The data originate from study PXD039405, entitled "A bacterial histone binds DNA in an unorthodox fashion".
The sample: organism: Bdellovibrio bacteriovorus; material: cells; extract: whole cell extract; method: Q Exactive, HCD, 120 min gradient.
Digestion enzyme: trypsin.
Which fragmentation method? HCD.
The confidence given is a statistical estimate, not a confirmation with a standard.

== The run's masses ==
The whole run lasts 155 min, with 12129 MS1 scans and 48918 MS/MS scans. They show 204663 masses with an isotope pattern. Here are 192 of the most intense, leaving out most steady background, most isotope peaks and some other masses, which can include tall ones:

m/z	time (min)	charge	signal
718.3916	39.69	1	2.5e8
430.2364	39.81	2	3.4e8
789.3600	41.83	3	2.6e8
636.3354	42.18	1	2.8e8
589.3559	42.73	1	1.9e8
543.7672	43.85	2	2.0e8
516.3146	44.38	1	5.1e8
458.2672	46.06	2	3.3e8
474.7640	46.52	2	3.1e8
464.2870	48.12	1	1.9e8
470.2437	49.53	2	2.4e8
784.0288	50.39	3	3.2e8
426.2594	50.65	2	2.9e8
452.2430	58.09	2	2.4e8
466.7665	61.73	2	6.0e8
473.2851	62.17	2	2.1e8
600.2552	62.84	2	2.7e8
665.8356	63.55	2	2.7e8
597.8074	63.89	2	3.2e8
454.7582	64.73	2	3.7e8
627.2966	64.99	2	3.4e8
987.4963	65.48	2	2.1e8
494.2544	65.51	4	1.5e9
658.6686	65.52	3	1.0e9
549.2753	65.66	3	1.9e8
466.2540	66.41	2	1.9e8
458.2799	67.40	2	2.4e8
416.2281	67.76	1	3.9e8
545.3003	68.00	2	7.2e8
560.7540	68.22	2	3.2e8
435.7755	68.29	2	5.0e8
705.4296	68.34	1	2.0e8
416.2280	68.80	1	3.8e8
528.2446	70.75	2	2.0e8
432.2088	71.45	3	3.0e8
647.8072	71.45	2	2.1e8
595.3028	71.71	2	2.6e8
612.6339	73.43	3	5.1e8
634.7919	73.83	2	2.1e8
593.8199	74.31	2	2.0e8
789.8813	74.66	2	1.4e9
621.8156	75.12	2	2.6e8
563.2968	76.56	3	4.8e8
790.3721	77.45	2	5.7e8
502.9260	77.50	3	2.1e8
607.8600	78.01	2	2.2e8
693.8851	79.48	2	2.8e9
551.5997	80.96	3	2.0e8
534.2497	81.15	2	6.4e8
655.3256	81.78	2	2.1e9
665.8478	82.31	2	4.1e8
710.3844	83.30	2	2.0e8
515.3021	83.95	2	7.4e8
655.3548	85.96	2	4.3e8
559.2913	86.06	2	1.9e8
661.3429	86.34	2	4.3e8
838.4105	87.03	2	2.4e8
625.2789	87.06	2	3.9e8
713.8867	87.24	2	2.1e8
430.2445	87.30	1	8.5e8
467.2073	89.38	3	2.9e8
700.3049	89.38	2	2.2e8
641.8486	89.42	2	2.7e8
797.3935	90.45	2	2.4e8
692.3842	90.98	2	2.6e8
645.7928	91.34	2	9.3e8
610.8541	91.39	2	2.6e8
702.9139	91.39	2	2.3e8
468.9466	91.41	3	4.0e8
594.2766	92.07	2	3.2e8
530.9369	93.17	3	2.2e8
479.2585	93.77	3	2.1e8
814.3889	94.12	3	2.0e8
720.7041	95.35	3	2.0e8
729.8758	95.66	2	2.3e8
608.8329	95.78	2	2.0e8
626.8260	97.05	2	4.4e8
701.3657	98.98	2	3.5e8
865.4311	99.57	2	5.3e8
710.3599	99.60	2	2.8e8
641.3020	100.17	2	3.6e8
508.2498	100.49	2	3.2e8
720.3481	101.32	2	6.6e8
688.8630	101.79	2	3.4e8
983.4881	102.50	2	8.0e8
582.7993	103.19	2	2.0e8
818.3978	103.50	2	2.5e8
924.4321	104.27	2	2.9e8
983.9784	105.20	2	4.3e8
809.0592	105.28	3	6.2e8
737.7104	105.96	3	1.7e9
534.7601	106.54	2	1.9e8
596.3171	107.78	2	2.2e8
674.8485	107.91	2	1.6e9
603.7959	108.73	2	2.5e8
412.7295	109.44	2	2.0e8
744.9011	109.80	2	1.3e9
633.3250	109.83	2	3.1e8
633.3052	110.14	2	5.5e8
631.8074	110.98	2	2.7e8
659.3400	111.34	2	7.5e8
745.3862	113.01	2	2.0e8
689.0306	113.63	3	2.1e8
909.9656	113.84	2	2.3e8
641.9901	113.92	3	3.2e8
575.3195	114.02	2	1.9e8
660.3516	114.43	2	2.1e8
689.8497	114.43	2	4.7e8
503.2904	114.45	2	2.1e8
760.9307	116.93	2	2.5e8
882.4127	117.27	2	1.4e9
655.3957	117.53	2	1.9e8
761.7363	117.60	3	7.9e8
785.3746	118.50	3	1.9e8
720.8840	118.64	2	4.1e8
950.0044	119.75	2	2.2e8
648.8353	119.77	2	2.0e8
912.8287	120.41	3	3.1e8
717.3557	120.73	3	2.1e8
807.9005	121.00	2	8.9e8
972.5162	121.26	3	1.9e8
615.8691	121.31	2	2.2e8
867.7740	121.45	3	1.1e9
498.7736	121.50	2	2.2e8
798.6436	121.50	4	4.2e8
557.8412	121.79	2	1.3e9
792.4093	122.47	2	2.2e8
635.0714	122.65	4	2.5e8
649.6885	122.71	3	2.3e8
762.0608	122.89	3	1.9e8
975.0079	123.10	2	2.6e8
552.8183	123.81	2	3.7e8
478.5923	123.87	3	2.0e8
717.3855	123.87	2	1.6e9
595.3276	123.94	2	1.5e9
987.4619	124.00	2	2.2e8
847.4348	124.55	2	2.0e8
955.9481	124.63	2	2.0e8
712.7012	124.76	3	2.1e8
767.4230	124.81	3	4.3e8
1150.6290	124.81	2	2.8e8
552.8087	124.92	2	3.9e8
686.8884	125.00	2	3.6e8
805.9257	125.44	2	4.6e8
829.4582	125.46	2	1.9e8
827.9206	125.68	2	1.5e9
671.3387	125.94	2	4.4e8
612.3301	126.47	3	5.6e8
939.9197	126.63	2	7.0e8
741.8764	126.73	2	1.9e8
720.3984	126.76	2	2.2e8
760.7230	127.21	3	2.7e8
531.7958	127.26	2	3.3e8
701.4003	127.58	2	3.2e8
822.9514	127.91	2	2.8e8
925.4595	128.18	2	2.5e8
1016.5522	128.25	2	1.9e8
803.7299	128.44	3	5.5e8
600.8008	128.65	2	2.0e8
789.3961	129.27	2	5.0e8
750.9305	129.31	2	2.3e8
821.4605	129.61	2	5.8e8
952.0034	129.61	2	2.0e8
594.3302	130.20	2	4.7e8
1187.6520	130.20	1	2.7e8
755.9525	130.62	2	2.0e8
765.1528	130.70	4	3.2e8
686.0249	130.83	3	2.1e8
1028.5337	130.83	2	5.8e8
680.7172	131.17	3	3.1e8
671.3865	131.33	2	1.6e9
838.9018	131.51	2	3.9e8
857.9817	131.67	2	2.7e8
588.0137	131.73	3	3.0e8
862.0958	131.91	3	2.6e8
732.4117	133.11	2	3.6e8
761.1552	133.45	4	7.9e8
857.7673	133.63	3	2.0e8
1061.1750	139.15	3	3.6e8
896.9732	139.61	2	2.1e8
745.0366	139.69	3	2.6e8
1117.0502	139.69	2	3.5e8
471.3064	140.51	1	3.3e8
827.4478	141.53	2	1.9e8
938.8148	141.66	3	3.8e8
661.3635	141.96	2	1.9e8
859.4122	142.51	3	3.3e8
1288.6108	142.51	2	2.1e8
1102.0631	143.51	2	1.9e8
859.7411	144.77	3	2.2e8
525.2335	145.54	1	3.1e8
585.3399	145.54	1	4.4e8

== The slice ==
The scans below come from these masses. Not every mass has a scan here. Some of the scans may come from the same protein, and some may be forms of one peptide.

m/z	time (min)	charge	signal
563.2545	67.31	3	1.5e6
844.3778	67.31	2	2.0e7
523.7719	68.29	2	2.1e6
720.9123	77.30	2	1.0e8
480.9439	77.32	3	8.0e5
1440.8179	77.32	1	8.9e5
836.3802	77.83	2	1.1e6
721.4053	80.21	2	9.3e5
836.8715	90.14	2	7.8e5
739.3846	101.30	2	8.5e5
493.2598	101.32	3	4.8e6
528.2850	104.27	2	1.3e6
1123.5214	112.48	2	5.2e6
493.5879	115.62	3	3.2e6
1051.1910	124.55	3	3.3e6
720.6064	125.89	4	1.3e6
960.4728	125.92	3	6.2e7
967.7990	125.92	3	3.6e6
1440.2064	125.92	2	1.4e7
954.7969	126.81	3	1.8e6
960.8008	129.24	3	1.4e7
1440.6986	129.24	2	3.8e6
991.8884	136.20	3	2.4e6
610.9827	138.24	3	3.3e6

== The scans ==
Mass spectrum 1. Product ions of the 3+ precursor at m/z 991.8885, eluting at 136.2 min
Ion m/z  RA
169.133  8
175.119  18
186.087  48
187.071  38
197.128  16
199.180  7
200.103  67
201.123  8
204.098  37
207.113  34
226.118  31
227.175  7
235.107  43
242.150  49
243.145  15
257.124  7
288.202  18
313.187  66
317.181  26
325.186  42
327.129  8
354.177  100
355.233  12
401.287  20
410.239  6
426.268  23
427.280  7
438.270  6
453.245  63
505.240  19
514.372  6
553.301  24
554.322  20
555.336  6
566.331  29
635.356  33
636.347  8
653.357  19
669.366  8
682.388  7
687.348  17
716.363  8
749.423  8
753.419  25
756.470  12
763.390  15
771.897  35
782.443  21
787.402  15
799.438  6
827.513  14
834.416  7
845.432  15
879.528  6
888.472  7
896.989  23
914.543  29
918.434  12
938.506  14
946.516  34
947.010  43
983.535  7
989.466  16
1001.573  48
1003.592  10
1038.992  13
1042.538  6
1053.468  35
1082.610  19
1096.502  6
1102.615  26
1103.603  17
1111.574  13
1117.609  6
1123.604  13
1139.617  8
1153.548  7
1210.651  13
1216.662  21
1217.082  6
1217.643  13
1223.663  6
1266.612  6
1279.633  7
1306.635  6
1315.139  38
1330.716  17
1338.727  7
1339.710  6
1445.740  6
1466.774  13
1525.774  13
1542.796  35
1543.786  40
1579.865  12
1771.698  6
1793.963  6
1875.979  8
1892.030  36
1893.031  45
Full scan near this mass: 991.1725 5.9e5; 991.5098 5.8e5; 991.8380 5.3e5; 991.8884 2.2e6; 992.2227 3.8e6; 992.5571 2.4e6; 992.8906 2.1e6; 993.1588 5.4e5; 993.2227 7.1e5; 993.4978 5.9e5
Top hit: AQIIQQAGNSVLAK(+57.02)ANQVPQQVLSLLQG
Probability: 0.35
Other contenders: n/a
Identified fragments:
ion	m/z
y2-H2O	186.087
y2-NH3	187.071
b2	200.103
y2	204.098
int(QAG)	257.124
b3	313.187
y3	317.181
int(QVP)	325.186
int(PQQ)	354.177
int(QII)	355.233
b4	426.268
int(QVPQ)	453.245
b5	554.322
int(PQQVL)	566.331
int(PQQVLS)	653.357
b6	682.388
b7	753.419
b17-NH3++	888.472
b17++	896.989
b18++	946.516
b18++ M+1	947.010
y10	1082.610
y21-NH3++	1102.615
y23++	1210.651
b12	1223.663
b18	1892.030
b18 M+1	1893.031

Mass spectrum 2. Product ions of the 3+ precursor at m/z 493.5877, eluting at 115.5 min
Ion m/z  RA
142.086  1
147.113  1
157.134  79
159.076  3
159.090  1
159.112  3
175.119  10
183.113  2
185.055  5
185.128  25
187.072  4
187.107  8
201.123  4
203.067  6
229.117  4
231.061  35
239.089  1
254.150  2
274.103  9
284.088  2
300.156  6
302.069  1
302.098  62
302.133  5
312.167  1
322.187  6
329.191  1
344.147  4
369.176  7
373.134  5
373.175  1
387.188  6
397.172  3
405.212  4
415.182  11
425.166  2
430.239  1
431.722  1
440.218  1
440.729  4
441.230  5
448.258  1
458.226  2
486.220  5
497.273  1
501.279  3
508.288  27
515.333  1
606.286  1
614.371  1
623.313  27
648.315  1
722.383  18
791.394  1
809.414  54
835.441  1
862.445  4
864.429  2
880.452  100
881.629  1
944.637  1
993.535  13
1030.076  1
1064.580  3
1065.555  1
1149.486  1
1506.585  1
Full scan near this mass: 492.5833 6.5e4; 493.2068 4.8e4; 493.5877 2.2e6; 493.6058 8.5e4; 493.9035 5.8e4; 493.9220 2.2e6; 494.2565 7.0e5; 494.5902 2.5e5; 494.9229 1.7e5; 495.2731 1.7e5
Top hit: ALDDAIASVDK(+58.01)FR
Probability: 0.75
Other contenders: n/a
Identified fragments:
ion	m/z
a2	157.134
int(AS)	159.076
int(SV-CO)	159.112
y1	175.119
b2	185.128
int(DA)	187.072
int(SV)	187.107
int(LD-CO)	201.123
int(DD-CO)	203.067
int(LD)	229.117
int(DD)	231.061
b3	300.156
int(DDA)	302.098
int(DK(+58.01))	302.133
y2	322.187
int(LDD)	344.147
a4	387.188
b4-H2O	397.172
y6++	405.212
b4	415.182
y7-H2O++	431.722
y7++	440.729
a5	458.226
b5	486.220
y8++	497.273
y3	508.288
y4-NH3	606.286
y4	623.313
y5	722.383
y6	809.414
y7-H2O	862.445
y7	880.452
y8	993.535
y9	1064.580

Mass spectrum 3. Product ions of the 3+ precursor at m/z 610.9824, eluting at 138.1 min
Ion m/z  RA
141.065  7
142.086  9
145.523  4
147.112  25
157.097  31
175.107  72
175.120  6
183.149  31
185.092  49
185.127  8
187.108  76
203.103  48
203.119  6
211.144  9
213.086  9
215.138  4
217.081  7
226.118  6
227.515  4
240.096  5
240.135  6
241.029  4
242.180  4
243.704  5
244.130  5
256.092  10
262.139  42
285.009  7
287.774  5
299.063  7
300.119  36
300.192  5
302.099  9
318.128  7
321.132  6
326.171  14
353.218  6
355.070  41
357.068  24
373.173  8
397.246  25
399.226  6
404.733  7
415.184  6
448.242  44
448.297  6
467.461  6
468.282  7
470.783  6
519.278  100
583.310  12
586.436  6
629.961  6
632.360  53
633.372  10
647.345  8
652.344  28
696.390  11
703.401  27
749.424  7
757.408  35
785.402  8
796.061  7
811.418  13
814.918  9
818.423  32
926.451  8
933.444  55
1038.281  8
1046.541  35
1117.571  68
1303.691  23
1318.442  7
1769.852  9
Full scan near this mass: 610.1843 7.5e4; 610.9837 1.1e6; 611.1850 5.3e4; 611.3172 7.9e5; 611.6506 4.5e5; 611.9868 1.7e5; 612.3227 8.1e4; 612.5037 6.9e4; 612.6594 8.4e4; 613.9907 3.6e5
Top hit: TTDPLK(+58.01)ALDDAIASVDK
Probability: 0.75
Other contenders: n/a
Identified fragments:
ion	m/z
y1	147.112
a2	175.107
int(PL-CO)	183.149
b2-H2O	185.092
int(AL)	185.127
int(SV)	187.108
b2	203.103
int(PL)	211.144
int(DP)	213.086
int(TD)	217.081
y2-H2O	244.130
y2	262.139
b3-H2O	300.119
int(LK(+58.01))	300.192
int(DDA)	302.099
b3	318.128
int(DPL)	326.171
int(ASVD)	373.173
int(PLK(+58.01))	397.246
b4	415.184
y4	448.242
int(PLK(+58.01)A)	468.282
y5	519.278
y6	632.360
y12++	652.344
int(PLK(+58.01)ALD)	696.390
y7	703.401
y14++	757.408
b7	785.402
y15++	814.918
y8	818.423
y9	933.444
y10	1046.541
y11	1117.571
y12	1303.691

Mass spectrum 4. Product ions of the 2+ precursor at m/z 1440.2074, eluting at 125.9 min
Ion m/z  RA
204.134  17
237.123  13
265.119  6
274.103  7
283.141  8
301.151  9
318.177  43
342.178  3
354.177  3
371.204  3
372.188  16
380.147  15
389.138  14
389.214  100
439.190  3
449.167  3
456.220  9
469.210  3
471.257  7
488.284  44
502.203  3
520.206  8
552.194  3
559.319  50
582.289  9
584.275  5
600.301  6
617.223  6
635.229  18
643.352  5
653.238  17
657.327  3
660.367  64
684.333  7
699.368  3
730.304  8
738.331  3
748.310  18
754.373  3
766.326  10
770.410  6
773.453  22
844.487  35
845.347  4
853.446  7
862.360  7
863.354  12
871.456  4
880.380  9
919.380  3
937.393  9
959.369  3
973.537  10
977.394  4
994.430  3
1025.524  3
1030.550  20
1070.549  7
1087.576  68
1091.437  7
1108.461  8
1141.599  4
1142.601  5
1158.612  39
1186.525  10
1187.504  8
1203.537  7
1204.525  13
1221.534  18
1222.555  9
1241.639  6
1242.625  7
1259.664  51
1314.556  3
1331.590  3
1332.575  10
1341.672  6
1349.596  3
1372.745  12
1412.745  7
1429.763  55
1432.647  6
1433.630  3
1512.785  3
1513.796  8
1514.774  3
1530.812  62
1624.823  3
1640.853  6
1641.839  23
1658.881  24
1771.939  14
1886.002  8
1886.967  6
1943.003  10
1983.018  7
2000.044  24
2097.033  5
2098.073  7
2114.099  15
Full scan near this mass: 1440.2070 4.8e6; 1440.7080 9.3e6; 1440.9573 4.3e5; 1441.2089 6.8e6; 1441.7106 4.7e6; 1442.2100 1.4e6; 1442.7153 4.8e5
Top hit: TYDSADLNGGNLQTGLTAGGEALTAVANGK
Probability: 0.99
Other contenders: n/a
Identified fragments:
ion	m/z
y2	204.134
a2	237.123
b2	265.119
int(DSA)	274.103
y3-NH3	301.151
y3	318.177
int(LNGG)	342.178
y4-H2O	371.204
y4-NH3	372.188
b3	380.147
y4	389.214
b4-H2O	449.167
y5-NH3	471.257
y5	488.284
b5-H2O	520.206
y6	559.319
b6-H2O	635.229
b6	653.238
y7	660.367
a7	738.331
b7-H2O	748.310
b7	766.326
y8	773.453
y9	844.487
b8-H2O	862.360
b8-NH3	863.354
b8	880.380
b9-H2O	919.380
b9	937.393
y10	973.537
b10-NH3	977.394
y11	1030.550
y12-NH3	1070.549
y12	1087.576
b11-NH3	1091.437
b11	1108.461
y13-NH3	1141.599
y13-NH3 M+1	1142.601
y13	1158.612
b12-H2O	1203.537
b12-NH3	1204.525
b12	1221.534
y14-H2O	1241.639
y14-NH3	1242.625
y14	1259.664
b13-H2O	1331.590
b13-NH3	1332.575
b13	1349.596
y15	1372.745
y16-NH3	1412.745
y16	1429.763
b14-H2O	1432.647
b14-NH3	1433.630
y17-H2O	1512.785
y17-NH3	1513.796
y17	1530.812
y18-H2O	1640.853
y18-NH3	1641.839
y18	1658.881
y19	1771.939
y20	1886.002
y21	1943.003
y22-NH3	1983.018
y22	2000.044
y23-NH3	2097.033
y23	2114.099

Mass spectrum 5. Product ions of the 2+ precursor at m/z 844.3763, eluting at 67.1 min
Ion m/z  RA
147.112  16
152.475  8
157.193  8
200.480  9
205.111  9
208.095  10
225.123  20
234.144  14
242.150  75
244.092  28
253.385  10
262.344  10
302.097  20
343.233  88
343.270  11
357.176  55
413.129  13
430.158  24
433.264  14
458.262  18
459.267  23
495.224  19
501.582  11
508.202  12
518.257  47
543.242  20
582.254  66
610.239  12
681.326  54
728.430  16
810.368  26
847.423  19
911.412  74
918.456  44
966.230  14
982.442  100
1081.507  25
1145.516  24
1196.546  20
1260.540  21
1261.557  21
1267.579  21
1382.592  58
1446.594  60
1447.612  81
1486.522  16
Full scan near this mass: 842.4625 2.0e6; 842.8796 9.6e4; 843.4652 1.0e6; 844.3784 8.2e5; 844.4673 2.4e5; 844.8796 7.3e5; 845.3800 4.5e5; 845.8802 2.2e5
Top hit: IQDADYATEVSNM(+15.99)SK
Probability: 0.99
Other contenders: n/a
Identified fragments:
ion	m/z
y1	147.112
b2-NH3	225.123
y2	234.144
b2	242.150
int(QD)	244.092
int(DAD)	302.097
b3	357.176
int(QDAD)	430.158
y4	495.224
y5-CH4SO	518.257
b5	543.242
y5	582.254
y6	681.326
y7	810.368
y8	911.412
y9-CH4SO	918.456
y9	982.442
y10	1145.516
y11-CH4SO	1196.546
y11	1260.540
y12-CH4SO	1267.579
y13	1446.594

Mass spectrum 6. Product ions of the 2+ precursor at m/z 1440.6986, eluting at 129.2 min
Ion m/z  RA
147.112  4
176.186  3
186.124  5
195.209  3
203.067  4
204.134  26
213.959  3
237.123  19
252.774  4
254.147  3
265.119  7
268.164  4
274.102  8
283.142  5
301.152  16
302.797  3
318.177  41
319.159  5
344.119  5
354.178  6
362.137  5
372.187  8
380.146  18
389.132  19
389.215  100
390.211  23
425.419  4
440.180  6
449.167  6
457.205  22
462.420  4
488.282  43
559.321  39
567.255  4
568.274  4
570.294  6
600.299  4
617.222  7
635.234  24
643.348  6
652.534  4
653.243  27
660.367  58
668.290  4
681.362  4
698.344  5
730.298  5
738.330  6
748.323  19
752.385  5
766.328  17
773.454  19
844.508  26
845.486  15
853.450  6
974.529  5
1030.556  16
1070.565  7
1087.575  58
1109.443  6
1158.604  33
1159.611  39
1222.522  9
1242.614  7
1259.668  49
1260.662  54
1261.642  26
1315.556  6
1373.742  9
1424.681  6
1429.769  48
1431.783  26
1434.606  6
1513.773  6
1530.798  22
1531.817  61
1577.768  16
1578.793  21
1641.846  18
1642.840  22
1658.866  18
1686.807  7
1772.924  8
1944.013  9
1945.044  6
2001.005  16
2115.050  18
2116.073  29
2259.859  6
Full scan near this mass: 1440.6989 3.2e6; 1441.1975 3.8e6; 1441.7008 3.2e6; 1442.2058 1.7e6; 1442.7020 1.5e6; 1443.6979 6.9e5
Compared with scan 4, this peptide measures about 0.98 Da heavier. Recurring here: scan 4's y8, y11, y12, y13, y14, y16, y17 and y18. Shifted by that mass: that scan's b11 to 1109.443, b12 to 1222.522, y21 to 1944.013, y22 to 2001.005, y23 to 2115.050.
Top hit: TYDSADLNGGN(+0.98)LQTGLTAGGEALTAVANGK
Probability: 0.90
Other contenders: TYDSADLN(+0.98)GGNLQTGLTAGGEALTAVANGK - 0.05
The peaks do not settle the modification site.
Identified fragments (best match):
ion	m/z
y1	147.112
y2-H2O	186.124
int(DS)	203.067
y2	204.134
a2	237.123
b2	265.119
int(DSA)	274.102
y3-NH3	301.152
y3	318.177
int(NGGN(+0.98))	344.119
b3-H2O	362.137
y4-NH3	372.187
b3	380.146
int(DSAD)	389.132
y4	389.215
b4-H2O	449.167
y5	488.282
y6	559.321
b6-H2O	635.234
y7-NH3	643.348
b6	653.243
y7	660.367
a7	738.330
b7-H2O	748.323
b7	766.328
y8	773.454
y11	1030.556
y12-NH3	1070.565
y12	1087.575
b11	1109.443
y13	1158.604
y13 M+1	1159.611
b12	1222.522
y14	1259.668
y14 M+1	1260.662
y16	1429.769
b14-NH3	1434.606
y17-NH3	1513.773
y17	1530.798
y18-NH3	1641.846
y18-NH3 M+1	1642.840
y18	1658.866
y21	1944.013
y22	2001.005
y23	2115.050

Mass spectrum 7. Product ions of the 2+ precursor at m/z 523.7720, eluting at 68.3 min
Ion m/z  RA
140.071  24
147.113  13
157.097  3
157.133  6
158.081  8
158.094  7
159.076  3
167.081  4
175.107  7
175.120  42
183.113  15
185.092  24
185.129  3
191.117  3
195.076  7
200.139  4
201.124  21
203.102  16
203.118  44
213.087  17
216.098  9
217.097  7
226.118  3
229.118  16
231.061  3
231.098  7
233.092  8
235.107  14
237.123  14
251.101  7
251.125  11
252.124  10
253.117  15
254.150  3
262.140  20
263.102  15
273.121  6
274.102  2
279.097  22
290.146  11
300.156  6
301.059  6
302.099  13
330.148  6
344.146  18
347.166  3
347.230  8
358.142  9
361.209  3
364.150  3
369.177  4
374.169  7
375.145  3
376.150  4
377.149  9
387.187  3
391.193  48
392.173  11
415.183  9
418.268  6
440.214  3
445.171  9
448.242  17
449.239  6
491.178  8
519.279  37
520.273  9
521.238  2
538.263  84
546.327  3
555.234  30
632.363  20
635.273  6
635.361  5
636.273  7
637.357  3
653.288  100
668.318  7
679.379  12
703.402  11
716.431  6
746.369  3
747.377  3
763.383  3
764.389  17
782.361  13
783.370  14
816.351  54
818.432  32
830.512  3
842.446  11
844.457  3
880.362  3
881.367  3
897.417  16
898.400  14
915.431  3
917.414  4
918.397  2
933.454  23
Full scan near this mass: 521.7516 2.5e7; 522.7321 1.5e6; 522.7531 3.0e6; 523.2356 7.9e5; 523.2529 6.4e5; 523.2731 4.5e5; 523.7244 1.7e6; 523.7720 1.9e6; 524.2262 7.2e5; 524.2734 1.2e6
Top hit: LDDAIASVDK
Probability: 0.99
Other contenders: n/a
Identified fragments:
ion	m/z
y1	147.113
a2	201.124
b2	229.118
y2	262.140
b3	344.146
y3	361.209
a4	387.187
b4	415.183
y4	448.242
y5	519.279
y6	632.363
y7	703.402
y8	818.432
y9	933.454

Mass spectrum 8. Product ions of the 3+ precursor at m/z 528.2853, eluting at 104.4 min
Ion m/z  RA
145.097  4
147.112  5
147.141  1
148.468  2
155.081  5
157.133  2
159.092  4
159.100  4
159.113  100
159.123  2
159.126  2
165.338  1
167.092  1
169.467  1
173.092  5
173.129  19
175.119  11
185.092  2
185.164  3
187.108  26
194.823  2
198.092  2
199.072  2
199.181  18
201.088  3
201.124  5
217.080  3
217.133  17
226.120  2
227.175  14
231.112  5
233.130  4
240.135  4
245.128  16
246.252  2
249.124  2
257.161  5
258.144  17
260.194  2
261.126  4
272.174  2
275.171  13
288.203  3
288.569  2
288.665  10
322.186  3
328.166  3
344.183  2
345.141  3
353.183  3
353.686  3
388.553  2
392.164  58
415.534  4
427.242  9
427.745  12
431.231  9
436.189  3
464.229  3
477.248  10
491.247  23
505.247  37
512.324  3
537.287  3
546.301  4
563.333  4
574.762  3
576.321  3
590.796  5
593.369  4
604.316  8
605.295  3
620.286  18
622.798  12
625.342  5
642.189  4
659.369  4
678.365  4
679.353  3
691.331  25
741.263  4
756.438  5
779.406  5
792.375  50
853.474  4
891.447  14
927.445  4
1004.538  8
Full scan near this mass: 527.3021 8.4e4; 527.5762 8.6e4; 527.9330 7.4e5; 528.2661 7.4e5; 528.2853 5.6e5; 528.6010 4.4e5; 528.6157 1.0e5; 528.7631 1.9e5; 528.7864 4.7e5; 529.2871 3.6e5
Top hit: no confident match
Some peaks fit a peptide that may have been co-isolated: SVPFM(+15.99)LVTAESEQK [z=3] - y1 147.112, b2 187.108, y2 275.171, b4 431.231, y4 491.247, y5 620.286, y6 691.331, y7 792.375, y8 891.447

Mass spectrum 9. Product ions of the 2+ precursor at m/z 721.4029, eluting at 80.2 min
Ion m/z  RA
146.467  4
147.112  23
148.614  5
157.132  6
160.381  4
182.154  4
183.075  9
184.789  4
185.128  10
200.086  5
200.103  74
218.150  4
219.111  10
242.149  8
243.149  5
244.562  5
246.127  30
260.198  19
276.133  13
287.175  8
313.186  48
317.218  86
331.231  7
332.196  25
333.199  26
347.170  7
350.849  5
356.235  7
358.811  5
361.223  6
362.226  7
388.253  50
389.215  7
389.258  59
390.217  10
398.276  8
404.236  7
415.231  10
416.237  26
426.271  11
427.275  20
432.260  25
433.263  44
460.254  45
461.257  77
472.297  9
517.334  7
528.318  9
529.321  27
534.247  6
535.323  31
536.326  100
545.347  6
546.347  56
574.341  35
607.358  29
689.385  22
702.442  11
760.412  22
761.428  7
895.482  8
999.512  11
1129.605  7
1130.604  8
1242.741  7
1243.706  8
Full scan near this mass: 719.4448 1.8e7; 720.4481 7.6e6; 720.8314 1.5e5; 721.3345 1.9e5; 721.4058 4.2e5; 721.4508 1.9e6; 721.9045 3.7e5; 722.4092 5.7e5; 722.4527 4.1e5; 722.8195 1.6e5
Top hit: AQIIQQAGN(+0.98)SVLAK
Probability: 0.95
Other contenders: n/a
Identified fragments:
ion	m/z
y1	147.112
b2-NH3	183.075
b2	200.103
y2	218.150
b3	313.186
y3	331.231
a4	398.276
b4	426.271
y5	517.334
b5-H2O	536.326
y7	689.385
y8	760.412
y10-NH3	999.512
y11	1129.605
y11 M+1	1130.604

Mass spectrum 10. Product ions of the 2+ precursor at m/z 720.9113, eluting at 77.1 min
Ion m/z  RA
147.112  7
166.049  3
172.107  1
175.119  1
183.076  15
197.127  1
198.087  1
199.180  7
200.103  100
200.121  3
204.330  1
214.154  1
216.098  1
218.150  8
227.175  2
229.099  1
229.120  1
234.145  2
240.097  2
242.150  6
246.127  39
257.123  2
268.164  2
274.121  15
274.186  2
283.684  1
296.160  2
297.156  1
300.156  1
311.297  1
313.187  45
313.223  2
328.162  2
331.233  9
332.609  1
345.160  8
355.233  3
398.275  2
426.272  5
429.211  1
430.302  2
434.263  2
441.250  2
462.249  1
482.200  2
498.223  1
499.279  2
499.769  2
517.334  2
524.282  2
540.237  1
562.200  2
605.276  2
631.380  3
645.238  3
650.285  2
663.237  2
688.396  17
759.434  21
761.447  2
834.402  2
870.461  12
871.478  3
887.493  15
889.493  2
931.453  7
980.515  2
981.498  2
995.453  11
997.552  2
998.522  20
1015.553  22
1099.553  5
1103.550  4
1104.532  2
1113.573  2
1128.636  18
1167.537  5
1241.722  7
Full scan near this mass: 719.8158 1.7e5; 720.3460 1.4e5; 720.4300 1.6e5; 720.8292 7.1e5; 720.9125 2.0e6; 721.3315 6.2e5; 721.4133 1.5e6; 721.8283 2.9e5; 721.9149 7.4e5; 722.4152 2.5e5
Against scan 9, the neutral mass is about 0.98 Da lighter. Recurring here: that scan's b2, b3, b4, y1, y2, y3 and y5. Shifted by that mass: that scan's y7 to 688.396, y8 to 759.434, y11 to 1128.636.
Top hit: AQIIQQAGNSVLAK
Probability: 0.99
Other contenders: n/a
Identified fragments:
ion	m/z
y1	147.112
a2	172.107
b2-NH3	183.076
int(II-CO)	199.180
b2	200.103
int(QI-CO)	214.154
y2	218.150
int(II)	227.175
int(QI)	242.150
int(QQ)	257.123
b3-NH3	296.160
b3	313.187
y3-H2O	313.223
int(QQA)	328.162
y3	331.233
int(QII)	355.233
a4	398.275
b4	426.272
y4	430.302
y10-H2O++	499.279
y10-NH3++	499.769
y5	517.334
y6	631.380
y7	688.396
y8	759.434
y9-NH3	870.461
y9	887.493
y10-NH3	998.522
y10	1015.553
y11	1128.636
y12	1241.722

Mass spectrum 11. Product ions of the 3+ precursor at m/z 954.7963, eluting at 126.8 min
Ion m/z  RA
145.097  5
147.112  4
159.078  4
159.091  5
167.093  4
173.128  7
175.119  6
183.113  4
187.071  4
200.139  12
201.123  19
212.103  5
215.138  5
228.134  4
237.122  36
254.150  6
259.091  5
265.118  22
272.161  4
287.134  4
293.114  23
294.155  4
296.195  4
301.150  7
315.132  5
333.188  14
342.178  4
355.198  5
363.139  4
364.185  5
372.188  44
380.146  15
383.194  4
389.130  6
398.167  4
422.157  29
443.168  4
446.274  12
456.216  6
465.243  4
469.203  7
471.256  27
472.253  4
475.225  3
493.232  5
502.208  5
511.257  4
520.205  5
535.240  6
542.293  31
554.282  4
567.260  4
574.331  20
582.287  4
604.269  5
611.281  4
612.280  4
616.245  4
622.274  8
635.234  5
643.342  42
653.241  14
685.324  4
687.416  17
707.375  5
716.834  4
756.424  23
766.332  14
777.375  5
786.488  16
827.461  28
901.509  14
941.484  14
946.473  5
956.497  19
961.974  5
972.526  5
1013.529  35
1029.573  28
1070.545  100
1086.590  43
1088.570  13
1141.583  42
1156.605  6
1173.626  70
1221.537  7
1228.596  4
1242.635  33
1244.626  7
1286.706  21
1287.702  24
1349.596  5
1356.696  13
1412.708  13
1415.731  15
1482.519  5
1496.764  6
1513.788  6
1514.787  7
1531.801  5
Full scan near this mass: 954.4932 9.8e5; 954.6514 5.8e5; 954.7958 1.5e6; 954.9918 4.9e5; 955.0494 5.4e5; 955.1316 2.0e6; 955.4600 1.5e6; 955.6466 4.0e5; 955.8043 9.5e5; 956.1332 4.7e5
Against scan 4, the neutral mass is about 17.03 Da lighter. Recurring here: that scan's b2, b3, b6, b7, b12 and b13. Shifted by that mass: scan 4's y3 to 301.150, y4 to 372.188, y5 to 471.256, y6 to 542.293, y7 to 643.342.
Top hit: TYDSADLNGGNLQTGLTAGGEALTAVAN(-17.03)GK
Probability: 0.70
Other contenders: n/a
Identified fragments:
ion	m/z
y1	147.112
int(SA)	159.078
int(AD)	187.071
int(LN-CO)	200.139
int(LT)	215.138
int(LN)	228.134
a2	237.122
int(TGL-H2O)	254.150
b2	265.118
int(TGL)	272.161
int(QTG)	287.134
y3	301.150
int(AGGE)	315.132
int(LNGG)	342.178
y4	372.188
b3	380.146
int(DSAD)	389.130
y5	471.256
b5-H2O	520.205
y6	542.293
b6-H2O	635.234
y7	643.342
b6	653.241
y8	756.424
b7	766.332
y9	827.461
y10	956.497
y11	1013.529
y12	1070.545
y13	1141.583
b12	1221.537
y14	1242.635
b13	1349.596
y17-NH3	1496.764
y17	1513.788
y17 M+1	1514.787

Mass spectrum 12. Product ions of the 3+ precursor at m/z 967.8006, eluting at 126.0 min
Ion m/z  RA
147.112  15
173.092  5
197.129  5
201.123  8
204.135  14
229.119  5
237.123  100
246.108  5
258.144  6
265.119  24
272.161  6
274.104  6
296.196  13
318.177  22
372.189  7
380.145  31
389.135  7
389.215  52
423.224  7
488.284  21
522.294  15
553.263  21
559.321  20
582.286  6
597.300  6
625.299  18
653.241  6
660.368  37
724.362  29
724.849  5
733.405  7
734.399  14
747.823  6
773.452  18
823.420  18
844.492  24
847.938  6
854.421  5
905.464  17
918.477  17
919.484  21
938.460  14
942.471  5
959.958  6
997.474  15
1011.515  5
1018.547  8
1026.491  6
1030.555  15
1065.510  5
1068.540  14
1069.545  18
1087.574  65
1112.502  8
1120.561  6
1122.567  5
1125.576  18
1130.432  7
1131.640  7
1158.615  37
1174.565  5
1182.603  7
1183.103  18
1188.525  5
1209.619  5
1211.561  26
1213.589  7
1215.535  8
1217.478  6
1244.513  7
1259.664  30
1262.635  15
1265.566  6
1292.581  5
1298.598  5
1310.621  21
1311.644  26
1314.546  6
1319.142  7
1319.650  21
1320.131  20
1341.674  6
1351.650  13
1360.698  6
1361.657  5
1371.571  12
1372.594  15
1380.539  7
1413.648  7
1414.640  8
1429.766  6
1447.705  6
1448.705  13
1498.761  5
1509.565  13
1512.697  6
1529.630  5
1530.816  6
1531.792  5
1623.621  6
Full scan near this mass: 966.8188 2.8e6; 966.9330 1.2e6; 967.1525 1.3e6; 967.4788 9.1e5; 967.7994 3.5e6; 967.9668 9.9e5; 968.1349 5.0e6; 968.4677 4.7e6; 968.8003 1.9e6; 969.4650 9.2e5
Top hit: no reliable match

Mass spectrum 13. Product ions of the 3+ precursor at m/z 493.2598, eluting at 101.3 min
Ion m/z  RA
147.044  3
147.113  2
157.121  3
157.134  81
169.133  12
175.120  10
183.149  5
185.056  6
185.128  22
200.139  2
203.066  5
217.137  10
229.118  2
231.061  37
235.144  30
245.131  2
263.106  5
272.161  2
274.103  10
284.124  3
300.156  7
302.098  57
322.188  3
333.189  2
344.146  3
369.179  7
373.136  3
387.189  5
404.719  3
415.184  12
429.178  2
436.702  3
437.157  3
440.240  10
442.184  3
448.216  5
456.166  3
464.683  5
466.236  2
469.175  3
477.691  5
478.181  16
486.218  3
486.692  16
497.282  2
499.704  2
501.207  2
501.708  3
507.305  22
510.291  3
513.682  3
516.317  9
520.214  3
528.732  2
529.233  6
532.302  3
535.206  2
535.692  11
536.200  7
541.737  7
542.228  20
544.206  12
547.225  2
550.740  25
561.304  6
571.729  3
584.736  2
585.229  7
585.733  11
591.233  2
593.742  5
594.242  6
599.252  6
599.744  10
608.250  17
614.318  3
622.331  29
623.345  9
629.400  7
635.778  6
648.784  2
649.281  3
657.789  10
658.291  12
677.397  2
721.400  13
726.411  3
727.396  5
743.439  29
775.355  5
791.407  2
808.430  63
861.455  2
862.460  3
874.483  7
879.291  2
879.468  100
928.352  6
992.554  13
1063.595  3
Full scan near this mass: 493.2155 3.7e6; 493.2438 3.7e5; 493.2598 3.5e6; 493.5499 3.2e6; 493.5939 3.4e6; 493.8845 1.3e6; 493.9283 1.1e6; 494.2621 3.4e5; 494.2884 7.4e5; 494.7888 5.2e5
Top hit: ALDDAIASVDK(+57.02)FR
Probability: 0.90
Other contenders: n/a
Identified fragments:
ion	m/z
a2	157.134
y1	175.120
b2	185.128
int(DD-CO)	203.066
int(LD)	229.118
int(DD)	231.061
a3	272.161
b3	300.156
int(DDA)	302.098
y2	322.188
int(LDD)	344.146
a4	387.189
y6++	404.719
b4	415.184
y7++	440.240
int(DK(+57.02)F)	448.216
b5	486.218
y3	507.305
y9++	532.302
y4	622.331
y5	721.400
y6-NH3	791.407
y6	808.430
y7-H2O	861.455
y7	879.468
y8	992.554
y9	1063.595

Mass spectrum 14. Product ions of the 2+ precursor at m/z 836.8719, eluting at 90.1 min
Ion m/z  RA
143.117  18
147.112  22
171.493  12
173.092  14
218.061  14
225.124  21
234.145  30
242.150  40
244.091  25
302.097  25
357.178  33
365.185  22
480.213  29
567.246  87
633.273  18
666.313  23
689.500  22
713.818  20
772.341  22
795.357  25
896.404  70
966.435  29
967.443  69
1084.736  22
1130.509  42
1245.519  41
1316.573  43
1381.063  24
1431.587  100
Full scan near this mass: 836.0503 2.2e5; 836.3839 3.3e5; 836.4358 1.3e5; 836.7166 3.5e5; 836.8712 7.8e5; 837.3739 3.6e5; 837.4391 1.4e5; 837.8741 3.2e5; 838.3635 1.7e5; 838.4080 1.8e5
Compared with scan 5, the neutral mass is about 15.01 Da lighter. Shared peaks include that scan's b2, b3, y1 and y2. Moved by the same mass: that scan's y4 to 480.213, y5 to 567.246, y6 to 666.313, y7 to 795.357, y8 to 896.404.
Top hit: IQDADYATEVSN(+0.98)MSK
Probability: 0.99
Other contenders: n/a
Identified fragments:
ion	m/z
y1	147.112
int(AT)	173.092
b2-NH3	225.124
y2	234.145
b2	242.150
int(QD)	244.091
int(DAD)	302.097
b3	357.178
y3	365.185
y4	480.213
y5	567.246
y6	666.313
y7	795.357
y8	896.404
y9	967.443
y10	1130.509
y11	1245.519
y12	1316.573
y13	1431.587

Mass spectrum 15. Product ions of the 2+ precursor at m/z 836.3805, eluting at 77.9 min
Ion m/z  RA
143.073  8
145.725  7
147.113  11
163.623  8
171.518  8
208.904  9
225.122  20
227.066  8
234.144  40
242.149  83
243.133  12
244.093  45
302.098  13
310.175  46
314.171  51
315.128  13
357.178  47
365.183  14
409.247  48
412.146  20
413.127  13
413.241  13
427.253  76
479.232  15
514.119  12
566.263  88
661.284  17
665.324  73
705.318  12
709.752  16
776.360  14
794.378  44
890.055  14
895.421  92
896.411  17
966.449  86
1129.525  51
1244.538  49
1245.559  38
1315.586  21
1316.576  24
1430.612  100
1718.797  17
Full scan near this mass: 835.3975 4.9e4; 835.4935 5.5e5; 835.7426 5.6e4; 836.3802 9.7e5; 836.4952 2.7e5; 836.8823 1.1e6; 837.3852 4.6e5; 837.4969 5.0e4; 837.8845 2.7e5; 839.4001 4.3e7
Relative to scan 14, the neutral mass is about 0.98 Da lighter. The peaks in common include scan 14's b2, b3, y1, y2 and y3. Shifted by that mass: that scan's y4 to 479.232, y5 to 566.263, y6 to 665.324, y7 to 794.378, y8 to 895.421.
Top hit: IQDADYATEVSNMSK
Probability: 0.99
Other contenders: n/a
Identified fragments:
ion	m/z
y1	147.113
b2-NH3	225.122
y2	234.144
b2	242.149
int(QD)	244.093
int(DAD)	302.098
int(QDA)	315.128
b3	357.178
y3	365.183
y4	479.232
y5	566.263
y6	665.324
y7-H2O	776.360
y7	794.378
y8	895.421
y9	966.449
y10	1129.525
y11	1244.538
y12	1315.586
y13	1430.612

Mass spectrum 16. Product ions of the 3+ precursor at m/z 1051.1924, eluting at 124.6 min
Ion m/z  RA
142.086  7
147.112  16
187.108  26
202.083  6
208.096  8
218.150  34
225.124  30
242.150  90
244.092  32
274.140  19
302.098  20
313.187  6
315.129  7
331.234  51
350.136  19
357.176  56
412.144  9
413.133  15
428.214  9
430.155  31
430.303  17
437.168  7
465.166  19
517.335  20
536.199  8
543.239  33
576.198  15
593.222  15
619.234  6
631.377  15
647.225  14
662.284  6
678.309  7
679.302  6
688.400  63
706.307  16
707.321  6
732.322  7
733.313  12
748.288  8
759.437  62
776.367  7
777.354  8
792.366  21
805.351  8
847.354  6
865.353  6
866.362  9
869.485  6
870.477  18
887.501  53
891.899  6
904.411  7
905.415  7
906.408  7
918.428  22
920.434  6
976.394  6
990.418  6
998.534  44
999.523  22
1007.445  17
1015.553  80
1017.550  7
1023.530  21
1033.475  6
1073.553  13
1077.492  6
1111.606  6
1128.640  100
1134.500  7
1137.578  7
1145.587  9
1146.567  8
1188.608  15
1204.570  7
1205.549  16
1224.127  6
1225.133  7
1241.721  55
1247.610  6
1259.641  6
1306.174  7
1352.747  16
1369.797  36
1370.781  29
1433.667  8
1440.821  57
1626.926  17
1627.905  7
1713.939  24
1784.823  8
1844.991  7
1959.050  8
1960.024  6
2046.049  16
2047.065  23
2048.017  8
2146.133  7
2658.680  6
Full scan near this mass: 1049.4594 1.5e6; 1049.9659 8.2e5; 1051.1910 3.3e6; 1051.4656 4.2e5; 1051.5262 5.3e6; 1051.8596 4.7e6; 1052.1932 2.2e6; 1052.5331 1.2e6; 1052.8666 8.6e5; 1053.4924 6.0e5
Compared with scan 15, the neutral mass is about 1479.81 Da heavier. The peaks in common include scan 15's b2, b3 and y1. Shifted by that mass: that scan's y2 to 1713.939 (y16 here), y3 to 1844.991 (y17 here), y4 to 1959.050 (y18 here), y5 to 2046.049 (y19 here).
Top hit: IQDADYATEVSNMSK(+58.01)AQIIQQAGNSVLAK
Probability: 0.75
Other contenders: n/a
Identified fragments:
ion	m/z
y1	147.112
int(VS)	187.108
int(SN)	202.083
y2	218.150
b2-NH3	225.124
b2	242.150
int(QD)	244.092
int(SK(+58.01))	274.140
int(DAD)	302.098
int(AQI)	313.187
int(QDA)	315.129
y3	331.234
int(ADY)	350.136
b3	357.176
b4	428.214
int(QDAD)	430.155
y4	430.303
y5	517.335
b5	543.239
y6	631.377
a6	678.309
y7	688.400
b6	706.307
y8	759.437
y9-H2O	869.485
y9-NH3	870.477
y9	887.501
b16++	891.899
b9-NH3	990.418
y10-NH3	998.534
b9	1007.445
y10	1015.553
y19++	1023.530
y11-NH3	1111.606
y11	1128.640
y21++	1137.578
y12	1241.721
y13-NH3	1352.747
y13	1369.797
y14	1440.821
y15	1626.926
y16	1713.939
y17	1844.991
y18	1959.050
y19	2046.049
y19 M+1	2047.065

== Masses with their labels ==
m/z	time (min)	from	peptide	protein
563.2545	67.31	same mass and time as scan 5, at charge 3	IQDADYATEVSNM(+15.99)SK	fliC
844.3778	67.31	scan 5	IQDADYATEVSNM(+15.99)SK	fliC
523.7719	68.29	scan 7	LDDAIASVDK	fliC
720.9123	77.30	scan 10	AQIIQQAGNSVLAK	fliC
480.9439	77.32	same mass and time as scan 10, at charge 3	AQIIQQAGNSVLAK	fliC
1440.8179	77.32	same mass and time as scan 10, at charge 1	AQIIQQAGNSVLAK	fliC
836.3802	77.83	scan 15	IQDADYATEVSNMSK	fliC
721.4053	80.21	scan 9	AQIIQQAGN(+0.98)SVLAK	fliC
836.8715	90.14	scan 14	IQDADYATEVSN(+0.98)MSK	fliC
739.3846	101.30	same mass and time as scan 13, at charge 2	ALDDAIASVDK(+57.02)FR	fliC
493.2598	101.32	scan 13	ALDDAIASVDK(+57.02)FR	fliC
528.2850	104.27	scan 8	unknown	-
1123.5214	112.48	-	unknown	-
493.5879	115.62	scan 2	ALDDAIASVDK(+58.01)FR (uncertain)	fliC, if the peptide is right
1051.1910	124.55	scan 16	IQDADYATEVSNMSK(+58.01)AQIIQQAGNSVLAK (uncertain)	fliC, if the peptide is right
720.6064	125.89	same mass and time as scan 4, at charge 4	TYDSADLNGGNLQTGLTAGGEALTAVANGK	fliC
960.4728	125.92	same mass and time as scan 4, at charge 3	TYDSADLNGGNLQTGLTAGGEALTAVANGK	fliC
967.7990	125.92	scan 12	unknown	-
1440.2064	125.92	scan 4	TYDSADLNGGNLQTGLTAGGEALTAVANGK	fliC
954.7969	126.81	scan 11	TYDSADLNGGNLQTGLTAGGEALTAVAN(-17.03)GK (uncertain)	fliC, if the peptide is right
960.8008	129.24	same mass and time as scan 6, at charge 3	TYDSADLNGGN(+0.98)LQTGLTAGGEALTAVANGK (site uncertain)	fliC
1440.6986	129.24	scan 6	TYDSADLNGGN(+0.98)LQTGLTAGGEALTAVANGK (site uncertain)	fliC
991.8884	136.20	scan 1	AQIIQQAGNSVLAK(+57.02)ANQVPQQVLSLLQG (only a guess)	fliC, if the peptide is right
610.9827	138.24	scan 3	TTDPLK(+58.01)ALDDAIASVDK (uncertain)	fliC, if the peptide is right

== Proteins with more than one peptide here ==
- Scans 4, 5, 6, 7, 9, 10, 13, 14 and 15: 5 peptides of Flagellin (fliC, P04949, Escherichia coli). These scans cover residues 377-406, 413-425 and 456-484 of its 498 residues. Scans 1, 2, 3, 11 and 16 may belong here too.